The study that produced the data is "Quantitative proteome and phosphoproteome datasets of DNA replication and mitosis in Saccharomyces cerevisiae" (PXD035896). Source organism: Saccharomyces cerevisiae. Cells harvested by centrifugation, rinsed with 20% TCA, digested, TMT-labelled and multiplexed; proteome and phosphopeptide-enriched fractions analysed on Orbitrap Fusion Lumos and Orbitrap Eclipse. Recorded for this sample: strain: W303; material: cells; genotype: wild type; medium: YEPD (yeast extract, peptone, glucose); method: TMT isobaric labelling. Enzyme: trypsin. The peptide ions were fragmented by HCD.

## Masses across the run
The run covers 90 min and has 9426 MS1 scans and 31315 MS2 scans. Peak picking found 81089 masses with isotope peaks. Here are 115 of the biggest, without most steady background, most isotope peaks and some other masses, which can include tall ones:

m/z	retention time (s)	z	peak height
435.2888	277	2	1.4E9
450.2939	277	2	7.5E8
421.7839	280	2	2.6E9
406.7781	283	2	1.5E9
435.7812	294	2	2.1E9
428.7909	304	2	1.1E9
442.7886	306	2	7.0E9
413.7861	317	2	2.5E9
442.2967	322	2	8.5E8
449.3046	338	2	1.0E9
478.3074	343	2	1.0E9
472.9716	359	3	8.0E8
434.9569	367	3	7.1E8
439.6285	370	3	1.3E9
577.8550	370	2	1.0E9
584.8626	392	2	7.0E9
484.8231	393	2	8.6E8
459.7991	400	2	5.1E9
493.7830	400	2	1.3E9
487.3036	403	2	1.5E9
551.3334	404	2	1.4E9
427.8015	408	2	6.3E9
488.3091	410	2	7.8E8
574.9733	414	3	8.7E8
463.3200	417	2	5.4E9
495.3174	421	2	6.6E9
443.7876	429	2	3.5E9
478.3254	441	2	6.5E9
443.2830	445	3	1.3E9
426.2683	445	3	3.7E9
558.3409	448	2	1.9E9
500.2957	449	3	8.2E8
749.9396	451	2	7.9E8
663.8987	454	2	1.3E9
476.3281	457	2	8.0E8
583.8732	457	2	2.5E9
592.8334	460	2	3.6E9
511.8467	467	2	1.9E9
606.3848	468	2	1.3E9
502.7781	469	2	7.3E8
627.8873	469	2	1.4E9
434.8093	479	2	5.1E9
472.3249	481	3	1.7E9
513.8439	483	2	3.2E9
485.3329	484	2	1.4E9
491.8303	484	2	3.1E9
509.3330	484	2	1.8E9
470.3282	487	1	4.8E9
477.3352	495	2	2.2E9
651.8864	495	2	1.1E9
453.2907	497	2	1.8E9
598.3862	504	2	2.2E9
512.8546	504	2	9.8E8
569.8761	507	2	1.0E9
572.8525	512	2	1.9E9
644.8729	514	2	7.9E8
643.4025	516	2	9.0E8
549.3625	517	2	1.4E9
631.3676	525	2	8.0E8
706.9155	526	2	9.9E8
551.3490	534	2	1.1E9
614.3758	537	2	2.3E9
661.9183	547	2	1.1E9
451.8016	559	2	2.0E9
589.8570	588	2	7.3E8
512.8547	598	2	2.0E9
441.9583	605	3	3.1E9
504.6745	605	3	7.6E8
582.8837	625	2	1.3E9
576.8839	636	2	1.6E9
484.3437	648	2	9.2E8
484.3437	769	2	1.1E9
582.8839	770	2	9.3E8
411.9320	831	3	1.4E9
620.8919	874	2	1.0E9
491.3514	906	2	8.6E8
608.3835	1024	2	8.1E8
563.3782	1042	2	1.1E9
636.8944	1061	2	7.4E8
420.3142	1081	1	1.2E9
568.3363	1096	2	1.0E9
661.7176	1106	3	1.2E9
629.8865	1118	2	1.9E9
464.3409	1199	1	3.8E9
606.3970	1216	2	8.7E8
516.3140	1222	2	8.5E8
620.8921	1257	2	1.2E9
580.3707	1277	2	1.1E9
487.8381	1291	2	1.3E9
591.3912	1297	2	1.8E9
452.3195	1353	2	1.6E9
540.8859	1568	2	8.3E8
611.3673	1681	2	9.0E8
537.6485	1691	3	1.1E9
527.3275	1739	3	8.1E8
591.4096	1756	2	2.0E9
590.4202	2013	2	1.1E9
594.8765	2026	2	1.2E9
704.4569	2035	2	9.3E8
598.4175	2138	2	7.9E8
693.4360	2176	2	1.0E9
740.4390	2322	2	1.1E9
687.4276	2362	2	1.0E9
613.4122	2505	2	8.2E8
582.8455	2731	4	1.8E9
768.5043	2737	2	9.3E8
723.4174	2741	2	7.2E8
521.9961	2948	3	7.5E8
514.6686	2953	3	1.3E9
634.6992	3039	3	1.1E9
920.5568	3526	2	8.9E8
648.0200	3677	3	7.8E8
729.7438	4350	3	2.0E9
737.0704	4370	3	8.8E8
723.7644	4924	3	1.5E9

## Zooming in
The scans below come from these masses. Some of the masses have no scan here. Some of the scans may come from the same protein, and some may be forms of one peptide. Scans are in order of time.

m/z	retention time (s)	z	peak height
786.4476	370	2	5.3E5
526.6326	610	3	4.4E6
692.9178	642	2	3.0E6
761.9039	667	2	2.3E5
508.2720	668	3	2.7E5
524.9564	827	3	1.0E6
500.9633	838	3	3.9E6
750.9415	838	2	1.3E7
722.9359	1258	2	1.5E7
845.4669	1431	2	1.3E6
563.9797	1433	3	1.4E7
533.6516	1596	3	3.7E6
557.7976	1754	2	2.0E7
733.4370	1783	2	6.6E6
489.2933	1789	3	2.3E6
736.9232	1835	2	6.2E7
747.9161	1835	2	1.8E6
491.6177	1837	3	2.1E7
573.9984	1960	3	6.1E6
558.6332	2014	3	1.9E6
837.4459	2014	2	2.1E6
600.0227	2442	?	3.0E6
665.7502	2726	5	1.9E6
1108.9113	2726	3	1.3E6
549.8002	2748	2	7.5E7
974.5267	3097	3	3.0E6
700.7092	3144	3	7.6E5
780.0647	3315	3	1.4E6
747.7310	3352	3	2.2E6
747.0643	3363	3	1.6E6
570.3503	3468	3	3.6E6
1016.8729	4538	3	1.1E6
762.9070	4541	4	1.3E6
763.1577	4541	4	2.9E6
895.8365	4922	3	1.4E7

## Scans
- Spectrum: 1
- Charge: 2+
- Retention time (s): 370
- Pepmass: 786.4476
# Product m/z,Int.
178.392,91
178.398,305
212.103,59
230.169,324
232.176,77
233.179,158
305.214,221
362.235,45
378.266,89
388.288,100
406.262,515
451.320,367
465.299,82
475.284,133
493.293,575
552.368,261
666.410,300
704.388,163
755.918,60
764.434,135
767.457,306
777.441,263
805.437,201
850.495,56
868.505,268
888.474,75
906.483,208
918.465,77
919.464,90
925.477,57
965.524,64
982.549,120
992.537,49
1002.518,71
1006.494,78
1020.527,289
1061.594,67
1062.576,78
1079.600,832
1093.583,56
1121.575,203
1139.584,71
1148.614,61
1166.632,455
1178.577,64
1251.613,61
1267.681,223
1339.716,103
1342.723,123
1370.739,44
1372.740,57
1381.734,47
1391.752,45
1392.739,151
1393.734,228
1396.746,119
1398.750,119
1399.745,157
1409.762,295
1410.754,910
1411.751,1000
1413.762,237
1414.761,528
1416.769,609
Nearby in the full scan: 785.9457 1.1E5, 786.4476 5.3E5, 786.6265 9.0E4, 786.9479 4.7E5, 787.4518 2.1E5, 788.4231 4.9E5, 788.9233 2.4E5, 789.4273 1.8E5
Interpreted peaks:
| m/z | ion |
|---|---|
| 451.320 | y1 +K(+304.21) |
| 552.368 | y2 +T |
| 666.410 | y3 +N |
| 767.457 | y4 +T |
| 868.505 | y5 +T |
| 982.549 | y6 +N |
| 1079.600 | y7 +P |
| 1166.632 | y8 +S |
| 406.262 | b1 +(+304.21)-T |
| 493.293 | b2 +S |
| 704.388 | b4 +PN |
| 805.437 | b5 +T |
| 906.483 | b6 +T |
| 1020.527 | b7 +N |
| 1121.575 | b8 +T |
| 850.495 | y5-18 |
| 965.524 | y6-17 |
| 1061.594 | y7-18 |
| 1062.576 | y7-17 |
| 1148.614 | y8-18 |
| 475.284 | b2-18 |
| 888.474 | b6-18 |
| 1002.518 | b7-18 |
| 378.266 | a1 |
| 465.299 | a2 |
| 992.537 | a7 |
| 1093.583 | a8 |
| 777.441 | p-18^2 |
| 212.103 | PN internal |
| 305.214 | whole tag |
Likeliest peptide: (+304.21)-TSPNTTNTK(+304.21), 99%
Protein: Transposon Ty2-DR2 Gag-Pol polyprotein (TY2B-DR2, Q03494) (or a close relative)

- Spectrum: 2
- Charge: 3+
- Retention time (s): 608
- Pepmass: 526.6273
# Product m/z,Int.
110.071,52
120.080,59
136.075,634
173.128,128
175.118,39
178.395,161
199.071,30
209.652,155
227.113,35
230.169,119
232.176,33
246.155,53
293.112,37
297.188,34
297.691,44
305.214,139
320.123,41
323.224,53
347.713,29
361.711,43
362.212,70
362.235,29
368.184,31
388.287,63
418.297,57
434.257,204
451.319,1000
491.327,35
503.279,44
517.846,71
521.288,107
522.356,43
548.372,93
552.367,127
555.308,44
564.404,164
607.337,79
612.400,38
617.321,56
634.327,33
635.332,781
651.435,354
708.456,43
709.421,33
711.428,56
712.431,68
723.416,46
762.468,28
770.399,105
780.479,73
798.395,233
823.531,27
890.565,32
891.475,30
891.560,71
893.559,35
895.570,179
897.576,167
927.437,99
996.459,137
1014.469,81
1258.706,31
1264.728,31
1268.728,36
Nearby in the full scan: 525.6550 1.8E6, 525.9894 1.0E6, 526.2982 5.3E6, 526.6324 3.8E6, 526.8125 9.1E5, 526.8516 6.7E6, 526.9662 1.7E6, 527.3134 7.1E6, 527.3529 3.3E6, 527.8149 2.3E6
Interpreted peaks:
| m/z | ion |
|---|---|
| 451.319 | y1 +K(+304.21) |
| 564.404 | y2 +I |
| 651.435 | y3 +S |
| 780.479 | y4 +E |
| 434.257 | b1 +(+304.21)-E |
| 521.288 | b2 +S |
| 635.332 | b3 +N |
| 798.395 | b4 +Y |
| 927.437 | b5 +E |
| 1014.469 | b6 +S |
| 762.468 | y4-18 |
| 503.279 | b2-18 |
| 617.321 | b3-18 |
| 996.459 | b6-18 |
| 607.337 | a3 |
| 770.399 | a4 |
| 293.112 | YE internal |
| 136.075 | Imm-Y |
| 305.214 | whole tag |
Likeliest peptide: (+304.21)-ESNYESIK(+304.21), 99%
Protein: Very-long-chain 3-oxoacyl-CoA reductase (IFA38, P38286) (or a close relative)

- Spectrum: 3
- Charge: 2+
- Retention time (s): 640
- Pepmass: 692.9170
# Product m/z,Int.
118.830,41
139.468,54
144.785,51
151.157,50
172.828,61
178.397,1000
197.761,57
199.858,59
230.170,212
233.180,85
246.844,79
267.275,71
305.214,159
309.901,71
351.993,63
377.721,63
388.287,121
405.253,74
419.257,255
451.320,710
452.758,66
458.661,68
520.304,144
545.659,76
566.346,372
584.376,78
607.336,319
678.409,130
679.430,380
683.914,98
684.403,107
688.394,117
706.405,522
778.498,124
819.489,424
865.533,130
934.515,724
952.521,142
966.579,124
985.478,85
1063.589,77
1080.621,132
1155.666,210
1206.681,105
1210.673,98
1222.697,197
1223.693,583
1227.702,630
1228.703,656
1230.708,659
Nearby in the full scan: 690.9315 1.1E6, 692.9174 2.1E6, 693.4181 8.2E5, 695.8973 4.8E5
Interpreted peaks:
| m/z | ion |
|---|---|
| 451.320 | y1 +K(+304.21) |
| 566.346 | y2 +D |
| 679.430 | y3 +I |
| 778.498 | y4 +V |
| 865.533 | y5 +S |
| 966.579 | y6 +T |
| 419.257 | b1 +(+304.21)-N |
| 520.304 | b2 +T |
| 607.336 | b3 +S |
| 706.405 | b4 +V |
| 819.489 | b5 +I |
| 934.515 | b6 +D |
| 688.394 | b4-18 |
| 678.409 | a4 |
| 683.914 | p-18^2 |
| 684.403 | p-17^2 |
| 305.214 | whole tag |
Likeliest peptide: (+304.21)-NTSVIDK(+304.21), 99%
Protein: ATP synthase subunit d, mitochondrial (ATP7, P30902)

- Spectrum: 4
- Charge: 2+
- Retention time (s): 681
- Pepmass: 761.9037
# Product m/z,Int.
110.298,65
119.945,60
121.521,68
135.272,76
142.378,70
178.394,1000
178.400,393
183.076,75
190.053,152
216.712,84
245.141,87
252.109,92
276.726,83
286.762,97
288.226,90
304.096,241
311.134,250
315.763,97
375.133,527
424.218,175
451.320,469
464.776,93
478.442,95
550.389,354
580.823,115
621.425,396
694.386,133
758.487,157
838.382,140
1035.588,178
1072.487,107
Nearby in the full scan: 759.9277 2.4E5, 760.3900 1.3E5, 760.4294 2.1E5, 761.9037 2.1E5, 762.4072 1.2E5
Interpreted peaks:
| m/z | ion |
|---|---|
| 451.320 | y1 +K(+304.21) |
| 550.389 | y2 +V |
| 621.425 | y3 +A |
| 758.487 | y4 +H |
| 1035.588 | y6 +YN |
| 190.053 | b1 +(+42.01)-M(+15.99) |
| 304.096 | b2 +N |
| 375.133 | b3 +A |
| 1072.487 | b9 |
| 311.134 | b3-64 |
| 424.218 | b4-64 |
| 838.382 | b7-64 |
| 252.109 | NH internal |
Likeliest peptide: (+42.01)-M(+15.99)NALYNHAVK(+304.21), 99%
Protein: Protein transport protein BOS1 (BOS1, P25385)

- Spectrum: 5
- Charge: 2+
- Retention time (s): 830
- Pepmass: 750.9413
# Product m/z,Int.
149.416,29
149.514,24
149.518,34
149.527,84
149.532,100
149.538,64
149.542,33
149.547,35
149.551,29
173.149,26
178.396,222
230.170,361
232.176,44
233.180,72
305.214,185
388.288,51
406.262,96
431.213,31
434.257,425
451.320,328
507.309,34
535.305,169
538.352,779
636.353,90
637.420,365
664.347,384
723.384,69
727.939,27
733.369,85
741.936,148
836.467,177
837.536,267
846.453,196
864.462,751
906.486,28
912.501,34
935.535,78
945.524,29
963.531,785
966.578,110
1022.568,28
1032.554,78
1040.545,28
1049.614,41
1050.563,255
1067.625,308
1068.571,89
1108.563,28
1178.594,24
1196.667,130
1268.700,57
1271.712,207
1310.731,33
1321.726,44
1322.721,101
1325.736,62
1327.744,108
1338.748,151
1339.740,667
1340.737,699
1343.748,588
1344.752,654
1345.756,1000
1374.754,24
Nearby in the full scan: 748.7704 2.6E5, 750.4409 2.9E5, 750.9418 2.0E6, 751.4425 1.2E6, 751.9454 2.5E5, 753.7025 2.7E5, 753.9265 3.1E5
Interpreted peaks:
| m/z | ion |
|---|---|
| 451.320 | y1 +K(+304.21) |
| 538.352 | y2 +S |
| 637.420 | y3 +V |
| 837.536 | y5 +SL |
| 966.578 | y6 +E |
| 1067.625 | y7 +T |
| 434.257 | b1 +(+304.21)-E |
| 535.305 | b2 +T |
| 664.347 | b3 +E |
| 864.462 | b5 +SL |
| 963.531 | b6 +V |
| 1050.563 | b7 +S |
| 1049.614 | y7-18 |
| 733.369 | b4-18 |
| 846.453 | b5-18 |
| 945.524 | b6-18 |
| 1032.554 | b7-18 |
| 406.262 | a1 |
| 507.309 | a2 |
| 636.353 | a3 |
| 836.467 | a5 |
| 935.535 | a6 |
| 1022.568 | a7 |
| 741.936 | p-18^2 |
| 431.213 | TESL internal |
| 305.214 | whole tag |
Likeliest peptide: (+304.21)-ETESLVSK(+304.21), 99%
Protein: ATP synthase subunit d, mitochondrial (ATP7, P30902)

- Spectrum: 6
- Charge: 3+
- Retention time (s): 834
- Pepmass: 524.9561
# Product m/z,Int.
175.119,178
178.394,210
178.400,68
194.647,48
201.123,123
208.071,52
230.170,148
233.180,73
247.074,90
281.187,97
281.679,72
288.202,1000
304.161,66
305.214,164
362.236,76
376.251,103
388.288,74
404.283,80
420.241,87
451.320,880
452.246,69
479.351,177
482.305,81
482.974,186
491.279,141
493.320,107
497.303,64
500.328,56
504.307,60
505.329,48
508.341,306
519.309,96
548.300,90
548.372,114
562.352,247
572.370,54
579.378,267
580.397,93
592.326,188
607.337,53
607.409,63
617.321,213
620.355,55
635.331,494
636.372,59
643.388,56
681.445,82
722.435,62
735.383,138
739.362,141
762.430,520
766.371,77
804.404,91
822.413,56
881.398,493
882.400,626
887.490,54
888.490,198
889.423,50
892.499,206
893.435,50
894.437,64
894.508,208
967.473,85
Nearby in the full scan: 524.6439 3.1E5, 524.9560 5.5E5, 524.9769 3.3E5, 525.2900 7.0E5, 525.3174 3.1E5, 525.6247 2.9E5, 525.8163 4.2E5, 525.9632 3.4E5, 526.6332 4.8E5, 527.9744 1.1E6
Interpreted peaks:
| m/z | ion |
|---|---|
| 451.320 | y1 +K(+304.21) |
| 579.378 | y2 +Q |
| 376.251 | b1 +(+304.21)-A |
| 491.279 | b2 +D |
| 548.300 | b3 +G |
| 635.331 | b4 +S |
| 766.371 | b5 +M |
| 881.398 | b6 +D |
| 562.352 | y2-17 |
| 281.679 | y2-17^2 |
| 617.321 | b4-18 |
| 607.337 | a4 |
| 305.214 | whole tag |
Likeliest peptide: (+304.21)-ADGSMDLQK(+304.21), 99%
Protein: SUMO-conjugating enzyme UBC9 (UBC9, P50623)

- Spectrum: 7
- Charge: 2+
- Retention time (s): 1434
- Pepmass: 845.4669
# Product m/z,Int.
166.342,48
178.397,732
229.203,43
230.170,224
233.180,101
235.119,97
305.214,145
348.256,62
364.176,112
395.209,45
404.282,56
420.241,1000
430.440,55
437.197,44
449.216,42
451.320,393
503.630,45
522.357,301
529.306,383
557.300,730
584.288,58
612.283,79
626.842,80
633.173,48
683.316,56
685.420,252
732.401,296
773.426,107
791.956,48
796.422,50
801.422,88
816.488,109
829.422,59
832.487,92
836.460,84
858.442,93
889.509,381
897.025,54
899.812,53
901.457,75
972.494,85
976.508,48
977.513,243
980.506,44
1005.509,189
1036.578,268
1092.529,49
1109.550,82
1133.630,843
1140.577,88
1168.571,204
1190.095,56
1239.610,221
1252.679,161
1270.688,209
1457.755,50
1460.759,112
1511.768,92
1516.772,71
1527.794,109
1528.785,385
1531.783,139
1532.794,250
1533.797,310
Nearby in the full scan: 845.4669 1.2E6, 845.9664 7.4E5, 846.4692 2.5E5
Interpreted peaks:
| m/z | ion |
|---|---|
| 451.320 | y1 +K(+304.21) |
| 522.357 | y2 +A |
| 685.420 | y3 +Y |
| 832.487 | y4 +F |
| 889.509 | y5 +G |
| 1036.578 | y6 +F |
| 1133.630 | y7 +P |
| 1270.688 | y8 +H |
| 420.241 | b1 +(+304.21)-D |
| 557.300 | b2 +H |
| 801.422 | b4 +PF |
| 858.442 | b5 +G |
| 1005.509 | b6 +F |
| 1168.571 | b7 +Y |
| 1239.610 | b8 +A |
| 529.306 | a2 |
| 773.426 | a4 |
| 977.513 | a6 |
| 1140.577 | a7 |
| 836.460 | p-18^2 |
| 235.119 | HP internal |
| 449.216 | PFGF internal |
| 612.283 | PFGFY internal |
| 683.316 | PFGFYA internal |
| 305.214 | whole tag |
Likeliest peptide: (+304.21)-DHPFGFYAK(+304.21), 99%
Protein: SUMO-conjugating enzyme UBC9 (UBC9, P50623)

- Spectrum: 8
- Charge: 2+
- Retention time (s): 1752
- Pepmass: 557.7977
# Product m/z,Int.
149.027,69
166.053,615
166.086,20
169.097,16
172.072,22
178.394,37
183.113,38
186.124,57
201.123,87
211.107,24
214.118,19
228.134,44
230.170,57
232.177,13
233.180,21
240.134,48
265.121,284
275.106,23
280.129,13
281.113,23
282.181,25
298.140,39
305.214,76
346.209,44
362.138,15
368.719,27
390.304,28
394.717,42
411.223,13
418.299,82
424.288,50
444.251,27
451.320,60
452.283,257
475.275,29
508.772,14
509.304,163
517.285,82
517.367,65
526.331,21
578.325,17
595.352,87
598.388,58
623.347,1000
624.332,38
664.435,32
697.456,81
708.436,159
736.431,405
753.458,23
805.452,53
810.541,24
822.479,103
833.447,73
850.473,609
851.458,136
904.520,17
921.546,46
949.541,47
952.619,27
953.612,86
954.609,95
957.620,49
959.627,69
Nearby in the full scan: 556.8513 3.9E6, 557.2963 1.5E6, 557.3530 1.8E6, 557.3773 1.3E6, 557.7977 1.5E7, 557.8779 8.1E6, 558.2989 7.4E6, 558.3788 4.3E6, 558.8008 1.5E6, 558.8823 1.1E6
Interpreted peaks:
| m/z | ion |
|---|---|
| 166.053 | y1 +M(+15.99) |
| 265.121 | y2 +V |
| 452.283 | b1 +(+304.21)-F |
| 509.304 | b2 +G |
| 623.347 | b3 +N |
| 736.431 | b4 +L |
| 850.473 | b5 +N |
| 949.541 | b6 +V |
| 201.123 | y2-64 |
| 362.138 | y3-17 |
| 833.447 | b5-17 |
| 424.288 | a1 |
| 595.352 | a3 |
| 708.436 | a4 |
| 822.479 | a5 |
| 921.546 | a6 |
| 172.072 | GN internal |
| 186.124 | NV-28 internal |
| 214.118 | NV internal |
| 228.134 | NL internal |
| 305.214 | whole tag |
Likeliest peptide: (+304.21)-FGNLNVM(+15.99), 99%
Protein: ATP synthase subunit d, mitochondrial (ATP7, P30902)

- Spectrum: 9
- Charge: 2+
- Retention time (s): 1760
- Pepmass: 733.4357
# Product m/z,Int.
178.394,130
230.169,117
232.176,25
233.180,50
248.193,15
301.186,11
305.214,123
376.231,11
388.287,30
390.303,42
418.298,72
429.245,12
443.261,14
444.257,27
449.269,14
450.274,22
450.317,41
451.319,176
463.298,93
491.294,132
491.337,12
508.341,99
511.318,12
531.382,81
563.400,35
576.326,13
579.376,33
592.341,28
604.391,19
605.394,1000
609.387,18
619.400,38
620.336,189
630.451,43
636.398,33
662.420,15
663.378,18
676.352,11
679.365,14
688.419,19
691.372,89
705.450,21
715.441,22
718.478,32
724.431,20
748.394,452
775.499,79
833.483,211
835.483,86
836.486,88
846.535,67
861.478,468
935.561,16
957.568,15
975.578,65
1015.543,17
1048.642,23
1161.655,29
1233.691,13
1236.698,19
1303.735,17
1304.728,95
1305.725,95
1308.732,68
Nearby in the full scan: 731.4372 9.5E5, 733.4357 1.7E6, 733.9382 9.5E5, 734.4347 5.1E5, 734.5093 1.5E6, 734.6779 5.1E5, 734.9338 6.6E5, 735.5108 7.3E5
Interpreted peaks:
| m/z | ion |
|---|---|
| 451.319 | y1 +K(+304.21) |
| 508.341 | y2 +G |
| 605.394 | y3 +P |
| 718.478 | y4 +I |
| 775.499 | y5 +G |
| 846.535 | y6 +A |
| 975.578 | y7 +E |
| 491.294 | b1 +(+304.21)-W |
| 620.336 | b2 +E |
| 691.372 | b3 +A |
| 748.394 | b4 +G |
| 861.478 | b5 +I |
| 1015.543 | b7 +PG |
| 957.568 | y7-18 |
| 463.298 | a1 |
| 592.341 | a2 |
| 663.378 | a3 |
| 833.483 | a5 |
| 724.431 | p-18^2 |
| 305.214 | whole tag |
Likeliest peptide: (+304.21)-WEAGIPGK(+304.21), 99%
Protein: SUMO-conjugating enzyme UBC9 (UBC9, P50623)

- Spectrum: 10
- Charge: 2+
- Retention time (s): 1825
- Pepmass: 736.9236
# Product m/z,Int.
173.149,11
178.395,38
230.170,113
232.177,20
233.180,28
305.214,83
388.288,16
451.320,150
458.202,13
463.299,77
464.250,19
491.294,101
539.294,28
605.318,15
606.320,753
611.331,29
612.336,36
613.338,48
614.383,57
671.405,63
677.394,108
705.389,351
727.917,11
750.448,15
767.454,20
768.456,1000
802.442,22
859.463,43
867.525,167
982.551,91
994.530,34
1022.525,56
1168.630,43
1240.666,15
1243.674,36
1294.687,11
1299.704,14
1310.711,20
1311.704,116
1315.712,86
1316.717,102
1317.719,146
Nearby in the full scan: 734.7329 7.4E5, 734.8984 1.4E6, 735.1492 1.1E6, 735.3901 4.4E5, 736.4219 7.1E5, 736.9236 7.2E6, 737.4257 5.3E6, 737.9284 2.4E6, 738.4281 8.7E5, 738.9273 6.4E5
Interpreted peaks:
| m/z | ion |
|---|---|
| 451.320 | y1 +K(+304.21) |
| 614.383 | y2 +Y |
| 671.405 | y3 +G |
| 768.456 | y4 +P |
| 867.525 | y5 +V |
| 982.551 | y6 +D |
| 491.294 | b1 +(+304.21)-W |
| 606.320 | b2 +D |
| 705.389 | b3 +V |
| 802.442 | b4 +P |
| 859.463 | b5 +G |
| 1022.525 | b6 +Y |
| 750.448 | y4-18 |
| 463.299 | a1 |
| 677.394 | a3 |
| 994.530 | a6 |
| 727.917 | p-18^2 |
| 305.214 | whole tag |
Likeliest peptide: (+304.21)-WDVPGYK(+304.21), 99%
Protein: ATP synthase subunit d, mitochondrial (ATP7, P30902)

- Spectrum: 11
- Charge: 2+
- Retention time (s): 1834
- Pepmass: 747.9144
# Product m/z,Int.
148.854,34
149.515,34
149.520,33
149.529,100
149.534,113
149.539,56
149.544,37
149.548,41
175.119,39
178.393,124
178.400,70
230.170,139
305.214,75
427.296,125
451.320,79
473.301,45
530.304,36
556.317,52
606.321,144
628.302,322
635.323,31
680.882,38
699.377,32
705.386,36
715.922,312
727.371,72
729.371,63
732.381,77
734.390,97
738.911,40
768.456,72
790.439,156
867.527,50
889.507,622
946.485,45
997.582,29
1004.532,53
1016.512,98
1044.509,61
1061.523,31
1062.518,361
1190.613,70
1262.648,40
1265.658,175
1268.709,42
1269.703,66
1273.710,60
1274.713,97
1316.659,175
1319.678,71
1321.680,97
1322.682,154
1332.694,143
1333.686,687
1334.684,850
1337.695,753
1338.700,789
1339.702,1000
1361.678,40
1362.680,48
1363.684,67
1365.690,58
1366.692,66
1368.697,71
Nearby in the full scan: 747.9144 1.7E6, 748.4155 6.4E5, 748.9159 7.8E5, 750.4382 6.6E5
Interpreted peaks:
| m/z | ion |
|---|---|
| 451.320 | y1 +K(+304.21) |
| 768.456 | y4 +PGY |
| 867.527 | y5 +V |
| 1004.532 | y6 +D(+21.98) |
| 628.302 | b2 +(+304.21)-WD(+21.98) |
| 727.371 | b3 +V |
| 1044.509 | b6 +PGY |
| 699.377 | a3 |
| 1016.512 | a6 |
| 738.911 | p-18^2 |
| 305.214 | whole tag |
Likeliest peptide: (+304.21)-WDVPGYK(+304.21) with a sodium ion in place of a proton (+21.982 Da); the site is not settled, 40%
Protein: ATP synthase subunit d, mitochondrial (ATP7, P30902), if the peptide is right

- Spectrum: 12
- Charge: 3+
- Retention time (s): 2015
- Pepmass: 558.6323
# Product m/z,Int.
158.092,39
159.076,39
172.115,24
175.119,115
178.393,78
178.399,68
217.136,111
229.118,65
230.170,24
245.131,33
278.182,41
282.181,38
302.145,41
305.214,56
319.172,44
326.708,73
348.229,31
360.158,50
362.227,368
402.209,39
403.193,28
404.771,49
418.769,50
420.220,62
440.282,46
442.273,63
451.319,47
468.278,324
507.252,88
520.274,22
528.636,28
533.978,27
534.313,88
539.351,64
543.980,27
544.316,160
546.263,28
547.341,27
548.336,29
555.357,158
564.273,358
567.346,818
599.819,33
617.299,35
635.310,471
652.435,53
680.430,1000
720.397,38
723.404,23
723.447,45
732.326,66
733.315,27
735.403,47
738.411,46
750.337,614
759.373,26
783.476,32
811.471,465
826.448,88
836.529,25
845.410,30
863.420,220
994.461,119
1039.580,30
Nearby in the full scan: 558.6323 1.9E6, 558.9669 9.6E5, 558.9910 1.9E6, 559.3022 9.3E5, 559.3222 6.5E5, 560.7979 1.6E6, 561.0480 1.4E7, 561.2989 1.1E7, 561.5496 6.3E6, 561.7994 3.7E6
Interpreted peaks:
| m/z | ion |
|---|---|
| 175.119 | y1 +R |
| 319.172 | y3 +GS |
| 420.220 | y4 +T |
| 507.252 | y5 +S |
| 564.273 | y6 +G |
| 635.310 | y7 +A |
| 750.337 | y8 +D |
| 863.420 | y9 +I |
| 994.461 | y10 +M |
| 468.278 | b1 +(+304.21)-Y |
| 567.346 | b2 +V |
| 680.430 | b3 +I |
| 811.471 | b4 +M |
| 1039.580 | b6 +ID |
| 158.092 | y1-17 |
| 302.145 | y3-17 |
| 402.209 | y4-18 |
| 403.193 | y4-17 |
| 546.263 | y6-18 |
| 617.299 | y7-18 |
| 732.326 | y8-18 |
| 733.315 | y8-17 |
| 845.410 | y9-18 |
| 440.282 | a1 |
| 539.351 | a2 |
| 652.435 | a3 |
| 783.476 | a4 |
| 159.076 | TG internal |
| 217.136 | IM-28 internal |
| 229.118 | ID internal |
| 245.131 | IM internal |
| 360.158 | MID internal |
| 305.214 | whole tag |
Likeliest peptide: (+304.21)-YVIMIDAGSTGSR, 99%
Protein: Guanosine-diphosphatase (GDA1, P32621)

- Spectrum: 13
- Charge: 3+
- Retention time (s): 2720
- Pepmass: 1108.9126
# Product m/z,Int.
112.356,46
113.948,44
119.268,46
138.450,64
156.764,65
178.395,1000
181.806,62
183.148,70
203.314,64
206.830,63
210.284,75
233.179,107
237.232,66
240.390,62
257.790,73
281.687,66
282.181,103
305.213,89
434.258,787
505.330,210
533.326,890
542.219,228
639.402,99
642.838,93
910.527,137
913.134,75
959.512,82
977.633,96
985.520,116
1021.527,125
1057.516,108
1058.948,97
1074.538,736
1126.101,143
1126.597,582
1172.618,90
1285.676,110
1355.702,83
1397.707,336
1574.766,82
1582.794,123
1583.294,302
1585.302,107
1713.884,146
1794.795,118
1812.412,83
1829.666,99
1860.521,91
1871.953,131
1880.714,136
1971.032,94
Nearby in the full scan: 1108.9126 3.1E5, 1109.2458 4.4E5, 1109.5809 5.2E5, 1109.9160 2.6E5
Interpreted peaks:
| m/z | ion |
|---|---|
| 639.402 | y3 +STK(+304.21) |
| 910.527 | y5 +RD |
| 1172.618 | y7 +FD |
| 985.520 | y15^2 |
| 1126.101 | y18^2 +PLA |
| 434.258 | b1 +(+304.21)-E |
| 533.326 | b2 +V |
| 959.512 | b6 |
| 1074.538 | b7 +D |
| 1355.702 | b10 +PLA |
| 1057.516 | b7-17 |
| 505.330 | a2 |
| 282.181 | PLA internal |
| 542.219 | PSNQD internal |
| 305.213 | whole tag |
Likeliest peptide: (+304.21)-EVPSNQDPLAVSASNLPEFDRDSTK(+304.21), 90%
Protein: Transposon Ty2-DR2 Gag-Pol polyprotein (TY2B-DR2, Q03494) (or a close relative)

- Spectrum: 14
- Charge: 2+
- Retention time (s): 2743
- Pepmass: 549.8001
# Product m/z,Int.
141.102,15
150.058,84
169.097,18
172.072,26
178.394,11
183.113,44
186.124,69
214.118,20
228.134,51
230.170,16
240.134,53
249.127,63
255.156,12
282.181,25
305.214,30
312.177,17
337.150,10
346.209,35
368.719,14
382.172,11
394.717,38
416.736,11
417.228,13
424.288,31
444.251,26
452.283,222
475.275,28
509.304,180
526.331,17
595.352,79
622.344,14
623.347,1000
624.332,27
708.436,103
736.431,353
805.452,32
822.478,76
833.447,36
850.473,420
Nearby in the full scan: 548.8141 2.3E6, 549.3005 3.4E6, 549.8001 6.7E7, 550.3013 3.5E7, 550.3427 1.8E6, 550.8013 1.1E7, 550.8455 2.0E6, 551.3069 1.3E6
Relative to scan 8, the neutral mass is about 16.00 Da lighter. Shared peaks include scan 8's b1, b2, b3, b4 and b5. Moved by the same mass: scan 8's y1 to 150.058, y2 to 249.127.
Interpreted peaks:
| m/z | ion |
|---|---|
| 150.058 | y1 +M |
| 249.127 | y2 +V |
| 452.283 | b1 +(+304.21)-F |
| 509.304 | b2 +G |
| 623.347 | b3 +N |
| 736.431 | b4 +L |
| 850.473 | b5 +N |
| 833.447 | b5-17 |
| 424.288 | a1 |
| 595.352 | a3 |
| 708.436 | a4 |
| 822.478 | a5 |
| 172.072 | GN internal |
| 186.124 | NV-28 internal |
| 214.118 | NV internal |
| 228.134 | NL internal |
| 305.214 | whole tag |
Likeliest peptide: (+304.21)-FGNLNVM, 99%
Protein: ATP synthase subunit d, mitochondrial (ATP7, P30902)

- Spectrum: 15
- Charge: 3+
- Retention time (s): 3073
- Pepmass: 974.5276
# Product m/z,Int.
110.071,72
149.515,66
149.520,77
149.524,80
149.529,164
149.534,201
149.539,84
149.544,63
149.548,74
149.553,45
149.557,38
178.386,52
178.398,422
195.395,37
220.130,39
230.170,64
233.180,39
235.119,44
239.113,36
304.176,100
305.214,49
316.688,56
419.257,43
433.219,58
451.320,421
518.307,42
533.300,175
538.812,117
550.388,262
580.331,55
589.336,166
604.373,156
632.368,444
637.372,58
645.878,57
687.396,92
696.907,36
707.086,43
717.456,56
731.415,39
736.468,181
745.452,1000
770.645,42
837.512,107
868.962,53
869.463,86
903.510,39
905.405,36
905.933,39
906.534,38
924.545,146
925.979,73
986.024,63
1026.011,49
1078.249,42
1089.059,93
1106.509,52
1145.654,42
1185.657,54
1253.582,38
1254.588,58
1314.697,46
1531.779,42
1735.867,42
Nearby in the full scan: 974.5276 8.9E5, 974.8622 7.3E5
Interpreted peaks:
| m/z | ion |
|---|---|
| 451.320 | y1 +K(+304.21) |
| 550.388 | y2 +V |
| 736.468 | y3 +W |
| 837.512 | y4 +T |
| 924.545 | y5 +S |
| 1185.657 | y7 +NF |
| 1314.697 | y8 +E |
| 1089.059 | y16^2 |
| 419.257 | b1 +(+304.21)-N |
| 533.300 | b2 +N |
| 632.368 | b3 +V |
| 745.452 | b4 +L |
| 538.812 | b7^2 +PPH |
| 589.336 | b8^2 +T |
| 645.878 | b9^2 +L |
| 868.962 | b13^2 |
| 925.979 | b14^2 +N |
| 906.534 | y5-18 |
| 580.331 | b8-18^2 |
| 687.396 | b10-18^2 |
| 604.373 | a3 |
| 717.456 | a4 |
| 235.119 | PH internal |
| 239.113 | HT internal |
| 433.219 | PPHT internal |
| 110.071 | Imm-H |
| 305.214 | whole tag |
| 869.463 | b13^2+i |
Likeliest peptide: (+304.21)-NNVLPPHTLTSEENFSTWVK(+304.21), 99%
Protein: Transposon Ty2-DR2 Gag-Pol polyprotein (TY2B-DR2, Q03494) (or a close relative)

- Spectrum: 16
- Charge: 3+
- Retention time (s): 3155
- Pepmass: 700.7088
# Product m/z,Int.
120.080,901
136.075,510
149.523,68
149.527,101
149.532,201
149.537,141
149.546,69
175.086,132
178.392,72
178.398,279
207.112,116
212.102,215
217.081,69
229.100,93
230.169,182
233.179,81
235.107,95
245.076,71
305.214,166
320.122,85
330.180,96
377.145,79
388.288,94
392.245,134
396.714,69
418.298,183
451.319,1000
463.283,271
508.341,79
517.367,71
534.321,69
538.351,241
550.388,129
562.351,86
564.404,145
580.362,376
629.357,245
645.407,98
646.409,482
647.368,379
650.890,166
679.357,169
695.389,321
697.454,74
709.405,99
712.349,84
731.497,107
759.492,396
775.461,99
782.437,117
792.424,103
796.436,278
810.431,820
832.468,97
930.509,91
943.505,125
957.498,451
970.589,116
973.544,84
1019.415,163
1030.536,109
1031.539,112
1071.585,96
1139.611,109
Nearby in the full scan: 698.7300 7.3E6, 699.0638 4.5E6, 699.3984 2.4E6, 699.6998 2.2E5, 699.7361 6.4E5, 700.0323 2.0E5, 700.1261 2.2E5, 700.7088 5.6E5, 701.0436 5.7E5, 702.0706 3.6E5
Interpreted peaks:
| m/z | ion |
|---|---|
| 451.319 | y1 +K(+304.21) |
| 580.362 | y2 +E |
| 695.389 | y3 +D |
| 796.436 | y4 +T |
| 943.505 | y5 +F |
| 1030.536 | y6 +S |
| 392.245 | b1 +(+304.21)-S |
| 463.283 | b2 +A |
| 647.368 | b4 +PS |
| 810.431 | b5 +Y |
| 957.498 | b6 +F |
| 562.351 | y2-18 |
| 629.357 | b4-18 |
| 792.424 | b5-18 |
| 1139.611 | b8-18 |
| 782.437 | a5 |
| 207.112 | SF-28 internal |
| 217.081 | TD internal |
| 235.107 | SF internal |
| 245.076 | DE internal |
| 120.080 | Imm-F |
| 136.075 | Imm-Y |
| 305.214 | whole tag |
| 1031.539 | y6+i |
Likeliest peptide: (+304.21)-SAPSYFISFTDEK(+304.21), 99%
Protein: Transposon Ty2-DR2 Gag-Pol polyprotein (TY2B-DR2, Q03494) (or a close relative)

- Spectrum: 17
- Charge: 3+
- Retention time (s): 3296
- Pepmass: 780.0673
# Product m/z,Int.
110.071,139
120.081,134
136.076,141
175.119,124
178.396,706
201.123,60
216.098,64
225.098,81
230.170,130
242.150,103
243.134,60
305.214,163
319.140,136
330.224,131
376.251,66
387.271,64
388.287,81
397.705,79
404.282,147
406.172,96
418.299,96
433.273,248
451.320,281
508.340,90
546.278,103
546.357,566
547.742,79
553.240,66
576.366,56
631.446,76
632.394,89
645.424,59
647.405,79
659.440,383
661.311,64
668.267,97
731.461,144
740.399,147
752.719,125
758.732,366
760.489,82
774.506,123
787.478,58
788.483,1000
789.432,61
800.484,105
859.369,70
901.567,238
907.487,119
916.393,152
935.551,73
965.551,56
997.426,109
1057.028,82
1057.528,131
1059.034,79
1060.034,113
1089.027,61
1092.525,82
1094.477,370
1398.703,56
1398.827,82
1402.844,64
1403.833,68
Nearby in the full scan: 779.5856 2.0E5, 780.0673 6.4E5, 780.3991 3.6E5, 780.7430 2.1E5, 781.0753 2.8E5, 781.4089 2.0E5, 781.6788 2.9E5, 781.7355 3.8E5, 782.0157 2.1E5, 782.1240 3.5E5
Interpreted peaks:
| m/z | ion |
|---|---|
| 319.140 | y2 +HY |
| 406.172 | y3 +S |
| 553.240 | y4 +F |
| 668.267 | y5 +D |
| 997.426 | y8 +TEV |
| 1094.477 | y9 +P |
| 547.742 | y9^2 |
| 433.273 | b1 +(+304.21)-Q |
| 546.357 | b2 +L |
| 659.440 | b3 +L |
| 788.483 | b4 +E |
| 901.567 | b5 +L |
| 631.446 | a3 |
| 760.489 | a4 |
| 216.098 | QS internal |
| 225.098 | SH internal |
| 242.150 | LQ internal |
| 243.134 | LE internal |
| 110.071 | Imm-H |
| 120.081 | Imm-F |
| 136.076 | Imm-Y |
| 305.214 | whole tag |
Likeliest peptide: (+304.21)-QLLELQSQPTEVDFSHY, 99%
Protein: ATP synthase subunit d, mitochondrial (ATP7, P30902)

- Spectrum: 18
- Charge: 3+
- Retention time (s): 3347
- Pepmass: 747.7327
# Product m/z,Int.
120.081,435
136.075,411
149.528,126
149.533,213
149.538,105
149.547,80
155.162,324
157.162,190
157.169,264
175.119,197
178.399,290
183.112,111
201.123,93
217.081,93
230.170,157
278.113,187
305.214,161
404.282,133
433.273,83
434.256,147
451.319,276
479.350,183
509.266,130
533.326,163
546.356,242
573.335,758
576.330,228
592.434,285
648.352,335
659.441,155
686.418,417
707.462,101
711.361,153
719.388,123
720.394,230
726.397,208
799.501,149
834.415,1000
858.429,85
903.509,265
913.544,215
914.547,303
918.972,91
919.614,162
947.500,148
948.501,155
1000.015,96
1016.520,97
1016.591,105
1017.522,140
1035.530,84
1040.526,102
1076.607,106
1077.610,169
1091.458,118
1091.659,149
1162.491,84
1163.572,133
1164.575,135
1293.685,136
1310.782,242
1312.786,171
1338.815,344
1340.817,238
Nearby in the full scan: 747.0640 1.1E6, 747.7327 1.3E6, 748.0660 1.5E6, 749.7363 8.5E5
Interpreted peaks:
| m/z | ion |
|---|---|
| 175.119 | y1 +R |
| 573.335 | y5 |
| 686.418 | y6 +L |
| 799.501 | y7 +I |
| 913.544 | y8 +N |
| 1076.607 | y9 +Y |
| 434.256 | b1 +(+304.21)-E |
| 533.326 | b2 +V |
| 648.352 | b3 +D |
| 719.388 | b4 +A |
| 834.415 | b5 +D |
| 947.500 | b6 +I |
| 1163.572 | b8 +SE |
| 1016.520 | b7-18 |
| 136.075 | Imm-Y |
| 305.214 | whole tag |
| 720.394 | b4+i |
| 914.547 | y8+i |
| 948.501 | b6+i |
| 1017.522 | b7-18+i |
| 1077.610 | y9+i |
| 1164.575 | b8+i |
Likeliest peptide: (+304.21)-EVDADISEYNILPSTIR with an M+2 precursor, 99%
Protein: Transposon Ty2-DR2 Gag-Pol polyprotein (TY2B-DR2, Q03494) (or a close relative)

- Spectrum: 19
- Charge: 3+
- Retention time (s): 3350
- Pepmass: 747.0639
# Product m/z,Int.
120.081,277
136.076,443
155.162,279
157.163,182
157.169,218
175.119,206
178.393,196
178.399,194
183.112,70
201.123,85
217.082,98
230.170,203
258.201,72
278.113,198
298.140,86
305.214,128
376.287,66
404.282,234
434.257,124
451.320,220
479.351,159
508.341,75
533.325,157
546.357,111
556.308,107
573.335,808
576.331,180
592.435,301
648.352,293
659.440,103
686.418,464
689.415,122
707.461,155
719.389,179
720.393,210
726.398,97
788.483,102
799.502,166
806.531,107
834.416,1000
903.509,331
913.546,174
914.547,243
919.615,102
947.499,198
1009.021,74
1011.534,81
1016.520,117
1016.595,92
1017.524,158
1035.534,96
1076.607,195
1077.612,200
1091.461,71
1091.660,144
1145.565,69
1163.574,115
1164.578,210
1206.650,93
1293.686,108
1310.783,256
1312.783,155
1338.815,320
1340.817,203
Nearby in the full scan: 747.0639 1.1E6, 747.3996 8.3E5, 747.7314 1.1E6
Interpreted peaks:
| m/z | ion |
|---|---|
| 175.119 | y1 +R |
| 573.335 | y5 |
| 686.418 | y6 +L |
| 799.502 | y7 +I |
| 913.546 | y8 +N |
| 1076.607 | y9 +Y |
| 434.257 | b1 +(+304.21)-E |
| 533.325 | b2 +V |
| 648.352 | b3 +D |
| 719.389 | b4 +A |
| 834.416 | b5 +D |
| 947.499 | b6 +I |
| 1163.574 | b8 +SE |
| 556.308 | y5-17 |
| 1016.520 | b7-18 |
| 1145.565 | b8-18 |
| 136.076 | Imm-Y |
| 305.214 | whole tag |
| 1077.612 | y9+i |
Likeliest peptide: (+304.21)-EVDADISEYNILPSTIR, 99%
Protein: Transposon Ty2-DR2 Gag-Pol polyprotein (TY2B-DR2, Q03494) (or a close relative)

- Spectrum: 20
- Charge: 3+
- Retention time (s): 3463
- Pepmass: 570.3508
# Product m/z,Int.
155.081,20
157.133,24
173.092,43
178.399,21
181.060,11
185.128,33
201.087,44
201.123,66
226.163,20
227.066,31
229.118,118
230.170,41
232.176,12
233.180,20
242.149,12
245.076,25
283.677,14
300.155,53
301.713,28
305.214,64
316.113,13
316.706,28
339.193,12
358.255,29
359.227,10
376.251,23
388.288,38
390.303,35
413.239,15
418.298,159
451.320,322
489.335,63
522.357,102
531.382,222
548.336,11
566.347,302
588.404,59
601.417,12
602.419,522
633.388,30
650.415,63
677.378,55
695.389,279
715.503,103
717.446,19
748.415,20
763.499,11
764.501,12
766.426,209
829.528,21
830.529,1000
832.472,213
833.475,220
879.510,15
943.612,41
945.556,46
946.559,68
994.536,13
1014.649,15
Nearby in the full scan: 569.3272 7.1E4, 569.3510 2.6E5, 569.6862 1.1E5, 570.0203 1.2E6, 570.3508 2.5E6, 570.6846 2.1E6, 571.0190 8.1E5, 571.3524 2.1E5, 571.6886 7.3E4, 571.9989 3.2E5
Interpreted peaks:
| m/z | ion |
|---|---|
| 451.320 | y1 +K(+304.21) |
| 226.163 | y1^2 |
| 566.347 | y2 +D |
| 283.677 | y2^2 |
| 695.389 | y3 +E |
| 766.426 | y4 +A |
| 879.510 | y5 +I |
| 994.536 | y6 +D |
| 418.298 | b1 +(+304.21)-I |
| 531.382 | b2 +L |
| 602.419 | b3 +A |
| 715.503 | b4 +I |
| 830.529 | b5 +D |
| 943.612 | b6 +I |
| 1014.649 | b7 +A |
| 548.336 | y2-18 |
| 677.378 | y3-18 |
| 339.193 | y3-18^2 |
| 748.415 | y4-18 |
| 390.303 | a1 |
| 157.133 | LA-28 internal |
| 173.092 | AE-28 internal |
| 185.128 | LA internal |
| 201.087 | AE internal |
| 201.123 | ID-28 internal |
| 227.066 | ED-18 internal |
| 229.118 | ID internal |
| 245.076 | ED internal |
| 300.155 | AID internal |
| 316.113 | AED internal |
| 413.239 | LAID internal |
| 305.214 | whole tag |
Likeliest peptide: (+304.21)-ILAIDIAEDK(+304.21), 99%
Protein: Very-long-chain 3-oxoacyl-CoA reductase (IFA38, P38286) (or a close relative)

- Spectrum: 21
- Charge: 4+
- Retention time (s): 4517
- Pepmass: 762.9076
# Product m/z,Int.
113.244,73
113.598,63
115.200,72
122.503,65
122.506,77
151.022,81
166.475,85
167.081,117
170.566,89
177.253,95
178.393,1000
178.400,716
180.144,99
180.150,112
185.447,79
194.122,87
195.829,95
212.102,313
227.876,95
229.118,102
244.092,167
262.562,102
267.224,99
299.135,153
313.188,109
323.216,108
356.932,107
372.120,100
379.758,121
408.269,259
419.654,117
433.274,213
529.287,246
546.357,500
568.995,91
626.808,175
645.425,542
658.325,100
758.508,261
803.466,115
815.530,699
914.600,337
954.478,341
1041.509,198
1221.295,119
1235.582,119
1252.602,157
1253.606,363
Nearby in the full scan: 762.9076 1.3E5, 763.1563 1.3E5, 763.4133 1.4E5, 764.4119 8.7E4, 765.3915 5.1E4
Interpreted peaks:
| m/z | ion |
|---|---|
| 529.287 | y4 |
| 658.325 | y5 +E |
| 954.478 | y8 +PAQ |
| 1041.509 | y9 +S |
| 1252.602 | y11 +PN |
| 626.808 | y11^2 |
| 433.274 | b1 +(+304.21)-Q |
| 546.357 | b2 +I |
| 645.425 | b3 +V |
| 758.508 | b4 +L |
| 815.530 | b5 +G |
| 914.600 | b6 +V |
| 1235.582 | y11-17 |
| 212.102 | PN internal |
| 229.118 | DL internal |
| 244.092 | QD internal |
| 299.135 | SPN internal |
Likeliest peptide: (+304.21)-QIVLGVQDLLDSPNPNSPAQEPAWR, 90%
Protein: SUMO-conjugating enzyme UBC9 (UBC9, P50623)

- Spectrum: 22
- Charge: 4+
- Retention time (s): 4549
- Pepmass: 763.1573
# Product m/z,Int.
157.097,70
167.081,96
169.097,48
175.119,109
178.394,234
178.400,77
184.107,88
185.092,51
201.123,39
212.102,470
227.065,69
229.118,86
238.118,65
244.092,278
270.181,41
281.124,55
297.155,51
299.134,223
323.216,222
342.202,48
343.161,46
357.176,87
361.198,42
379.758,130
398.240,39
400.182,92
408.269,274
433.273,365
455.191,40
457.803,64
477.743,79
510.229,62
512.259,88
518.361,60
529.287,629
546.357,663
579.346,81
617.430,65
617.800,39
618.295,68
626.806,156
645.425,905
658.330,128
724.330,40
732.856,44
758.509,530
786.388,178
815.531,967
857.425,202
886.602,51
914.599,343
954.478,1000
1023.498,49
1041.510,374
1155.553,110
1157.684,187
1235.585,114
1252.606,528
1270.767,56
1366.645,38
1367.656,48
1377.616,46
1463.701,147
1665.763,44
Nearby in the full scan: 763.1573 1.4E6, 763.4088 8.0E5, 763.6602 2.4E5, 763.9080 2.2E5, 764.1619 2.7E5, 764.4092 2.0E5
Interpreted peaks:
| m/z | ion |
|---|---|
| 175.119 | y1 +R |
| 361.198 | y2 +W |
| 529.287 | y4 +PA |
| 658.330 | y5 +E |
| 786.388 | y6 +Q |
| 857.425 | y7 +A |
| 954.478 | y8 +P |
| 477.743 | y8^2 |
| 1041.510 | y9 +S |
| 1155.553 | y10 +N |
| 1252.606 | y11 +P |
| 626.806 | y11^2 |
| 1366.645 | y12 +N |
| 1463.701 | y13 +P |
| 1665.763 | y15 +DS |
| 433.273 | b1 +(+304.21)-Q |
| 546.357 | b2 +I |
| 645.425 | b3 +V |
| 758.509 | b4 +L |
| 815.531 | b5 +G |
| 914.599 | b6 +V |
| 1157.684 | b8 +QD |
| 1270.767 | b9 +L |
| 512.259 | y4-17 |
| 1023.498 | y9-18 |
| 1235.585 | y11-17 |
| 617.800 | y11-18^2 |
| 618.295 | y11-17^2 |
| 518.361 | a2 |
| 617.430 | a3 |
| 886.602 | a6 |
| 157.097 | GV internal |
| 167.081 | SP-18 internal |
| 169.097 | PA internal |
| 184.107 | PN-28 internal |
| 185.092 | SP internal |
| 201.123 | DL-28 internal |
| 212.102 | PN internal |
| 229.118 | DL internal |
| 244.092 | QD internal |
| 270.181 | VLG internal |
| 281.124 | SPN-18 internal |
| 297.155 | PAQ internal |
| 299.134 | SPN internal |
| 342.202 | DLL internal |
| 343.161 | VQD internal |
| 357.176 | QDL internal |
| 398.240 | LGVQ internal |
| 400.182 | GVQD internal |
| 510.229 | PNPNS internal |
| 1367.656 | y12+i |
Likeliest peptide: (+304.21)-QIVLGVQDLLDSPNPNSPAQEPAWR with an M+1 precursor, 99%
Protein: SUMO-conjugating enzyme UBC9 (UBC9, P50623)

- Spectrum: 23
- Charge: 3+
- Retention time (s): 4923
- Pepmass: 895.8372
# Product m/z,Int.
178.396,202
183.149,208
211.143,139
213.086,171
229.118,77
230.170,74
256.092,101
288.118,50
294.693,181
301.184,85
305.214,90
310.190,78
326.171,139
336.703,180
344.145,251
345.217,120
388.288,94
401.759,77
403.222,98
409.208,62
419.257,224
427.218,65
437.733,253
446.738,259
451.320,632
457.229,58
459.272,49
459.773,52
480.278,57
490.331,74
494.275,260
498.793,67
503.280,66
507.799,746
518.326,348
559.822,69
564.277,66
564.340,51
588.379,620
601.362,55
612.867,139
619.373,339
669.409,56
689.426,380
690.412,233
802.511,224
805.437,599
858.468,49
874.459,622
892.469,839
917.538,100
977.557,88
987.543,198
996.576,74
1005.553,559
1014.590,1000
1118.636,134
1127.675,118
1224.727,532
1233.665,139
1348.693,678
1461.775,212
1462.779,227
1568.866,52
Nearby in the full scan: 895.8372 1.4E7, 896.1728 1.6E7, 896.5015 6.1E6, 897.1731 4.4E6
Interpreted peaks:
| m/z | ion |
|---|---|
| 451.320 | y1 +K(+304.21) |
| 588.379 | y2 +H |
| 294.693 | y2^2 |
| 689.426 | y3 +T |
| 345.217 | y3^2 |
| 802.511 | y4 +L |
| 401.759 | y4^2 |
| 917.538 | y5 +D |
| 459.272 | y5^2 |
| 1014.590 | y6 +P |
| 507.799 | y6^2 |
| 1127.675 | y7 +L |
| 564.340 | y7^2 |
| 1224.727 | y8 +P |
| 612.867 | y8^2 |
| 669.409 | y9^2 +L |
| 419.257 | b1 +(+304.21)-N |
| 518.326 | b2 +V |
| 619.373 | b3 +T |
| 690.412 | b4 +A |
| 805.437 | b5 +D |
| 892.469 | b6 +S |
| 1005.553 | b7 +I |
| 1118.636 | b8 +L |
| 1233.665 | b9 +D |
| 1348.693 | b10 +D |
| 1461.775 | b11 +L |
| 336.703 | y3-17^2 |
| 996.576 | y6-18 |
| 498.793 | y6-18^2 |
| 601.362 | b3-18 |
| 874.459 | b6-18 |
| 987.543 | b7-18 |
| 490.331 | a2 |
| 977.557 | a7 |
| 183.149 | LP-28 internal |
| 211.143 | LP internal |
| 213.086 | PD internal |
| 229.118 | LD internal |
| 288.118 | TAD internal |
| 326.171 | DLP internal |
| 344.145 | LDD internal |
| 427.218 | PDLT internal |
| 457.229 | ILDD internal |
| 564.277 | PDLTH internal |
| 305.214 | whole tag |
| 459.773 | y5^2+i |
| 1462.779 | b11+i |
Likeliest peptide: (+304.21)-NVTADSILDDLPLPDLTHK(+304.21), 99%
Protein: Transposon Ty2-DR2 Gag-Pol polyprotein (TY2B-DR2, Q03494) (or a close relative)

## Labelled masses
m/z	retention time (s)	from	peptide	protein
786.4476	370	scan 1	(+304.21)-TSPNTTNTK(+304.21)	TY2B-DR2 (or a close relative)
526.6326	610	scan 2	(+304.21)-ESNYESIK(+304.21)	IFA38 (or a close relative)
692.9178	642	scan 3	(+304.21)-NTSVIDK(+304.21)	ATP7
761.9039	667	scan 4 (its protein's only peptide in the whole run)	(+42.01)-M(+15.99)NALYNHAVK(+304.21)	BOS1 (rests on one peptide)
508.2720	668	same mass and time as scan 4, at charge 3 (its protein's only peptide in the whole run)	(+42.01)-M(+15.99)NALYNHAVK(+304.21)	BOS1 (rests on one peptide)
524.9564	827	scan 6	(+304.21)-ADGSMDLQK(+304.21)	UBC9
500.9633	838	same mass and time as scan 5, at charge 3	(+304.21)-ETESLVSK(+304.21)	ATP7
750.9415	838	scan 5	(+304.21)-ETESLVSK(+304.21)	ATP7
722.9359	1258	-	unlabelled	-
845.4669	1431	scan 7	(+304.21)-DHPFGFYAK(+304.21)	UBC9
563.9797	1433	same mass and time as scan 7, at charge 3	(+304.21)-DHPFGFYAK(+304.21)	UBC9
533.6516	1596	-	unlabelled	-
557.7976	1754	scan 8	(+304.21)-FGNLNVM(+15.99)	ATP7
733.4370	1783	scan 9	(+304.21)-WEAGIPGK(+304.21)	UBC9
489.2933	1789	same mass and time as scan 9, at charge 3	(+304.21)-WEAGIPGK(+304.21)	UBC9
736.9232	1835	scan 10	(+304.21)-WDVPGYK(+304.21)	ATP7
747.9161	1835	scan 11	(+304.21)-WDVPGYK(+304.21) with a sodium ion in place of a proton (+21.982 Da) (unlocalised) (only a guess)	ATP7, if the peptide is right
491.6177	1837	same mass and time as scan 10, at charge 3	(+304.21)-WDVPGYK(+304.21)	ATP7
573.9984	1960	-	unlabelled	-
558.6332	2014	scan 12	(+304.21)-YVIMIDAGSTGSR	GDA1
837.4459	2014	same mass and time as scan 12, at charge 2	(+304.21)-YVIMIDAGSTGSR	GDA1
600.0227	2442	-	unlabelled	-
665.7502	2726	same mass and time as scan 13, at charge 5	(+304.21)-EVPSNQDPLAVSASNLPEFDRDSTK(+304.21)	TY2B-DR2 (or a close relative)
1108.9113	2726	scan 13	(+304.21)-EVPSNQDPLAVSASNLPEFDRDSTK(+304.21)	TY2B-DR2 (or a close relative)
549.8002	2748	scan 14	(+304.21)-FGNLNVM	ATP7
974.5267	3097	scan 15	(+304.21)-NNVLPPHTLTSEENFSTWVK(+304.21)	TY2B-DR2 (or a close relative)
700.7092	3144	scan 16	(+304.21)-SAPSYFISFTDEK(+304.21)	TY2B-DR2 (or a close relative)
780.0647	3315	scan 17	(+304.21)-QLLELQSQPTEVDFSHY	ATP7
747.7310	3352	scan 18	(+304.21)-EVDADISEYNILPSTIR with an M+2 precursor	TY2B-DR2 (or a close relative)
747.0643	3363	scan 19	(+304.21)-EVDADISEYNILPSTIR	TY2B-DR2 (or a close relative)
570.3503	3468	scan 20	(+304.21)-ILAIDIAEDK(+304.21)	IFA38 (or a close relative)
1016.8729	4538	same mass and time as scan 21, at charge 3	(+304.21)-QIVLGVQDLLDSPNPNSPAQEPAWR	UBC9
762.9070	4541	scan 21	(+304.21)-QIVLGVQDLLDSPNPNSPAQEPAWR	UBC9
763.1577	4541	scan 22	(+304.21)-QIVLGVQDLLDSPNPNSPAQEPAWR with an M+1 precursor	UBC9
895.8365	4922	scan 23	(+304.21)-NVTADSILDDLPLPDLTHK(+304.21)	TY2B-DR2 (or a close relative)

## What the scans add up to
- Scans 1, 13, 15, 16, 18, 19 and 23: 6 peptides of Transposon Ty2-DR2 Gag-Pol polyprotein (TY2B-DR2, Q03494). These scans cover residues 25-49, 163-182, 369-377, 678-690, 974-990 and 1136-1154 of its 1770 residues. Each could also come from a close relative.
- Scans 2 and 20: 2 peptides of Very-long-chain 3-oxoacyl-CoA reductase (IFA38, P38286). These scans cover residues 116-133 of its 347 residues. Each could also come from a close relative.
- Scans 3, 5, 8, 10, 14 and 17: 5 peptides of ATP synthase subunit d, mitochondrial (ATP7, P30902). These scans cover residues 43-59, 65-71, 106-113, 159-165 and 168-174 of its 174 residues. Scan 11 may belong here too.
- Scans 6, 7, 9, 21 and 22: 4 peptides of SUMO-conjugating enzyme UBC9 (UBC9, P50623). These scans cover residues 19-27, 32-48 and 111-135 of its 157 residues.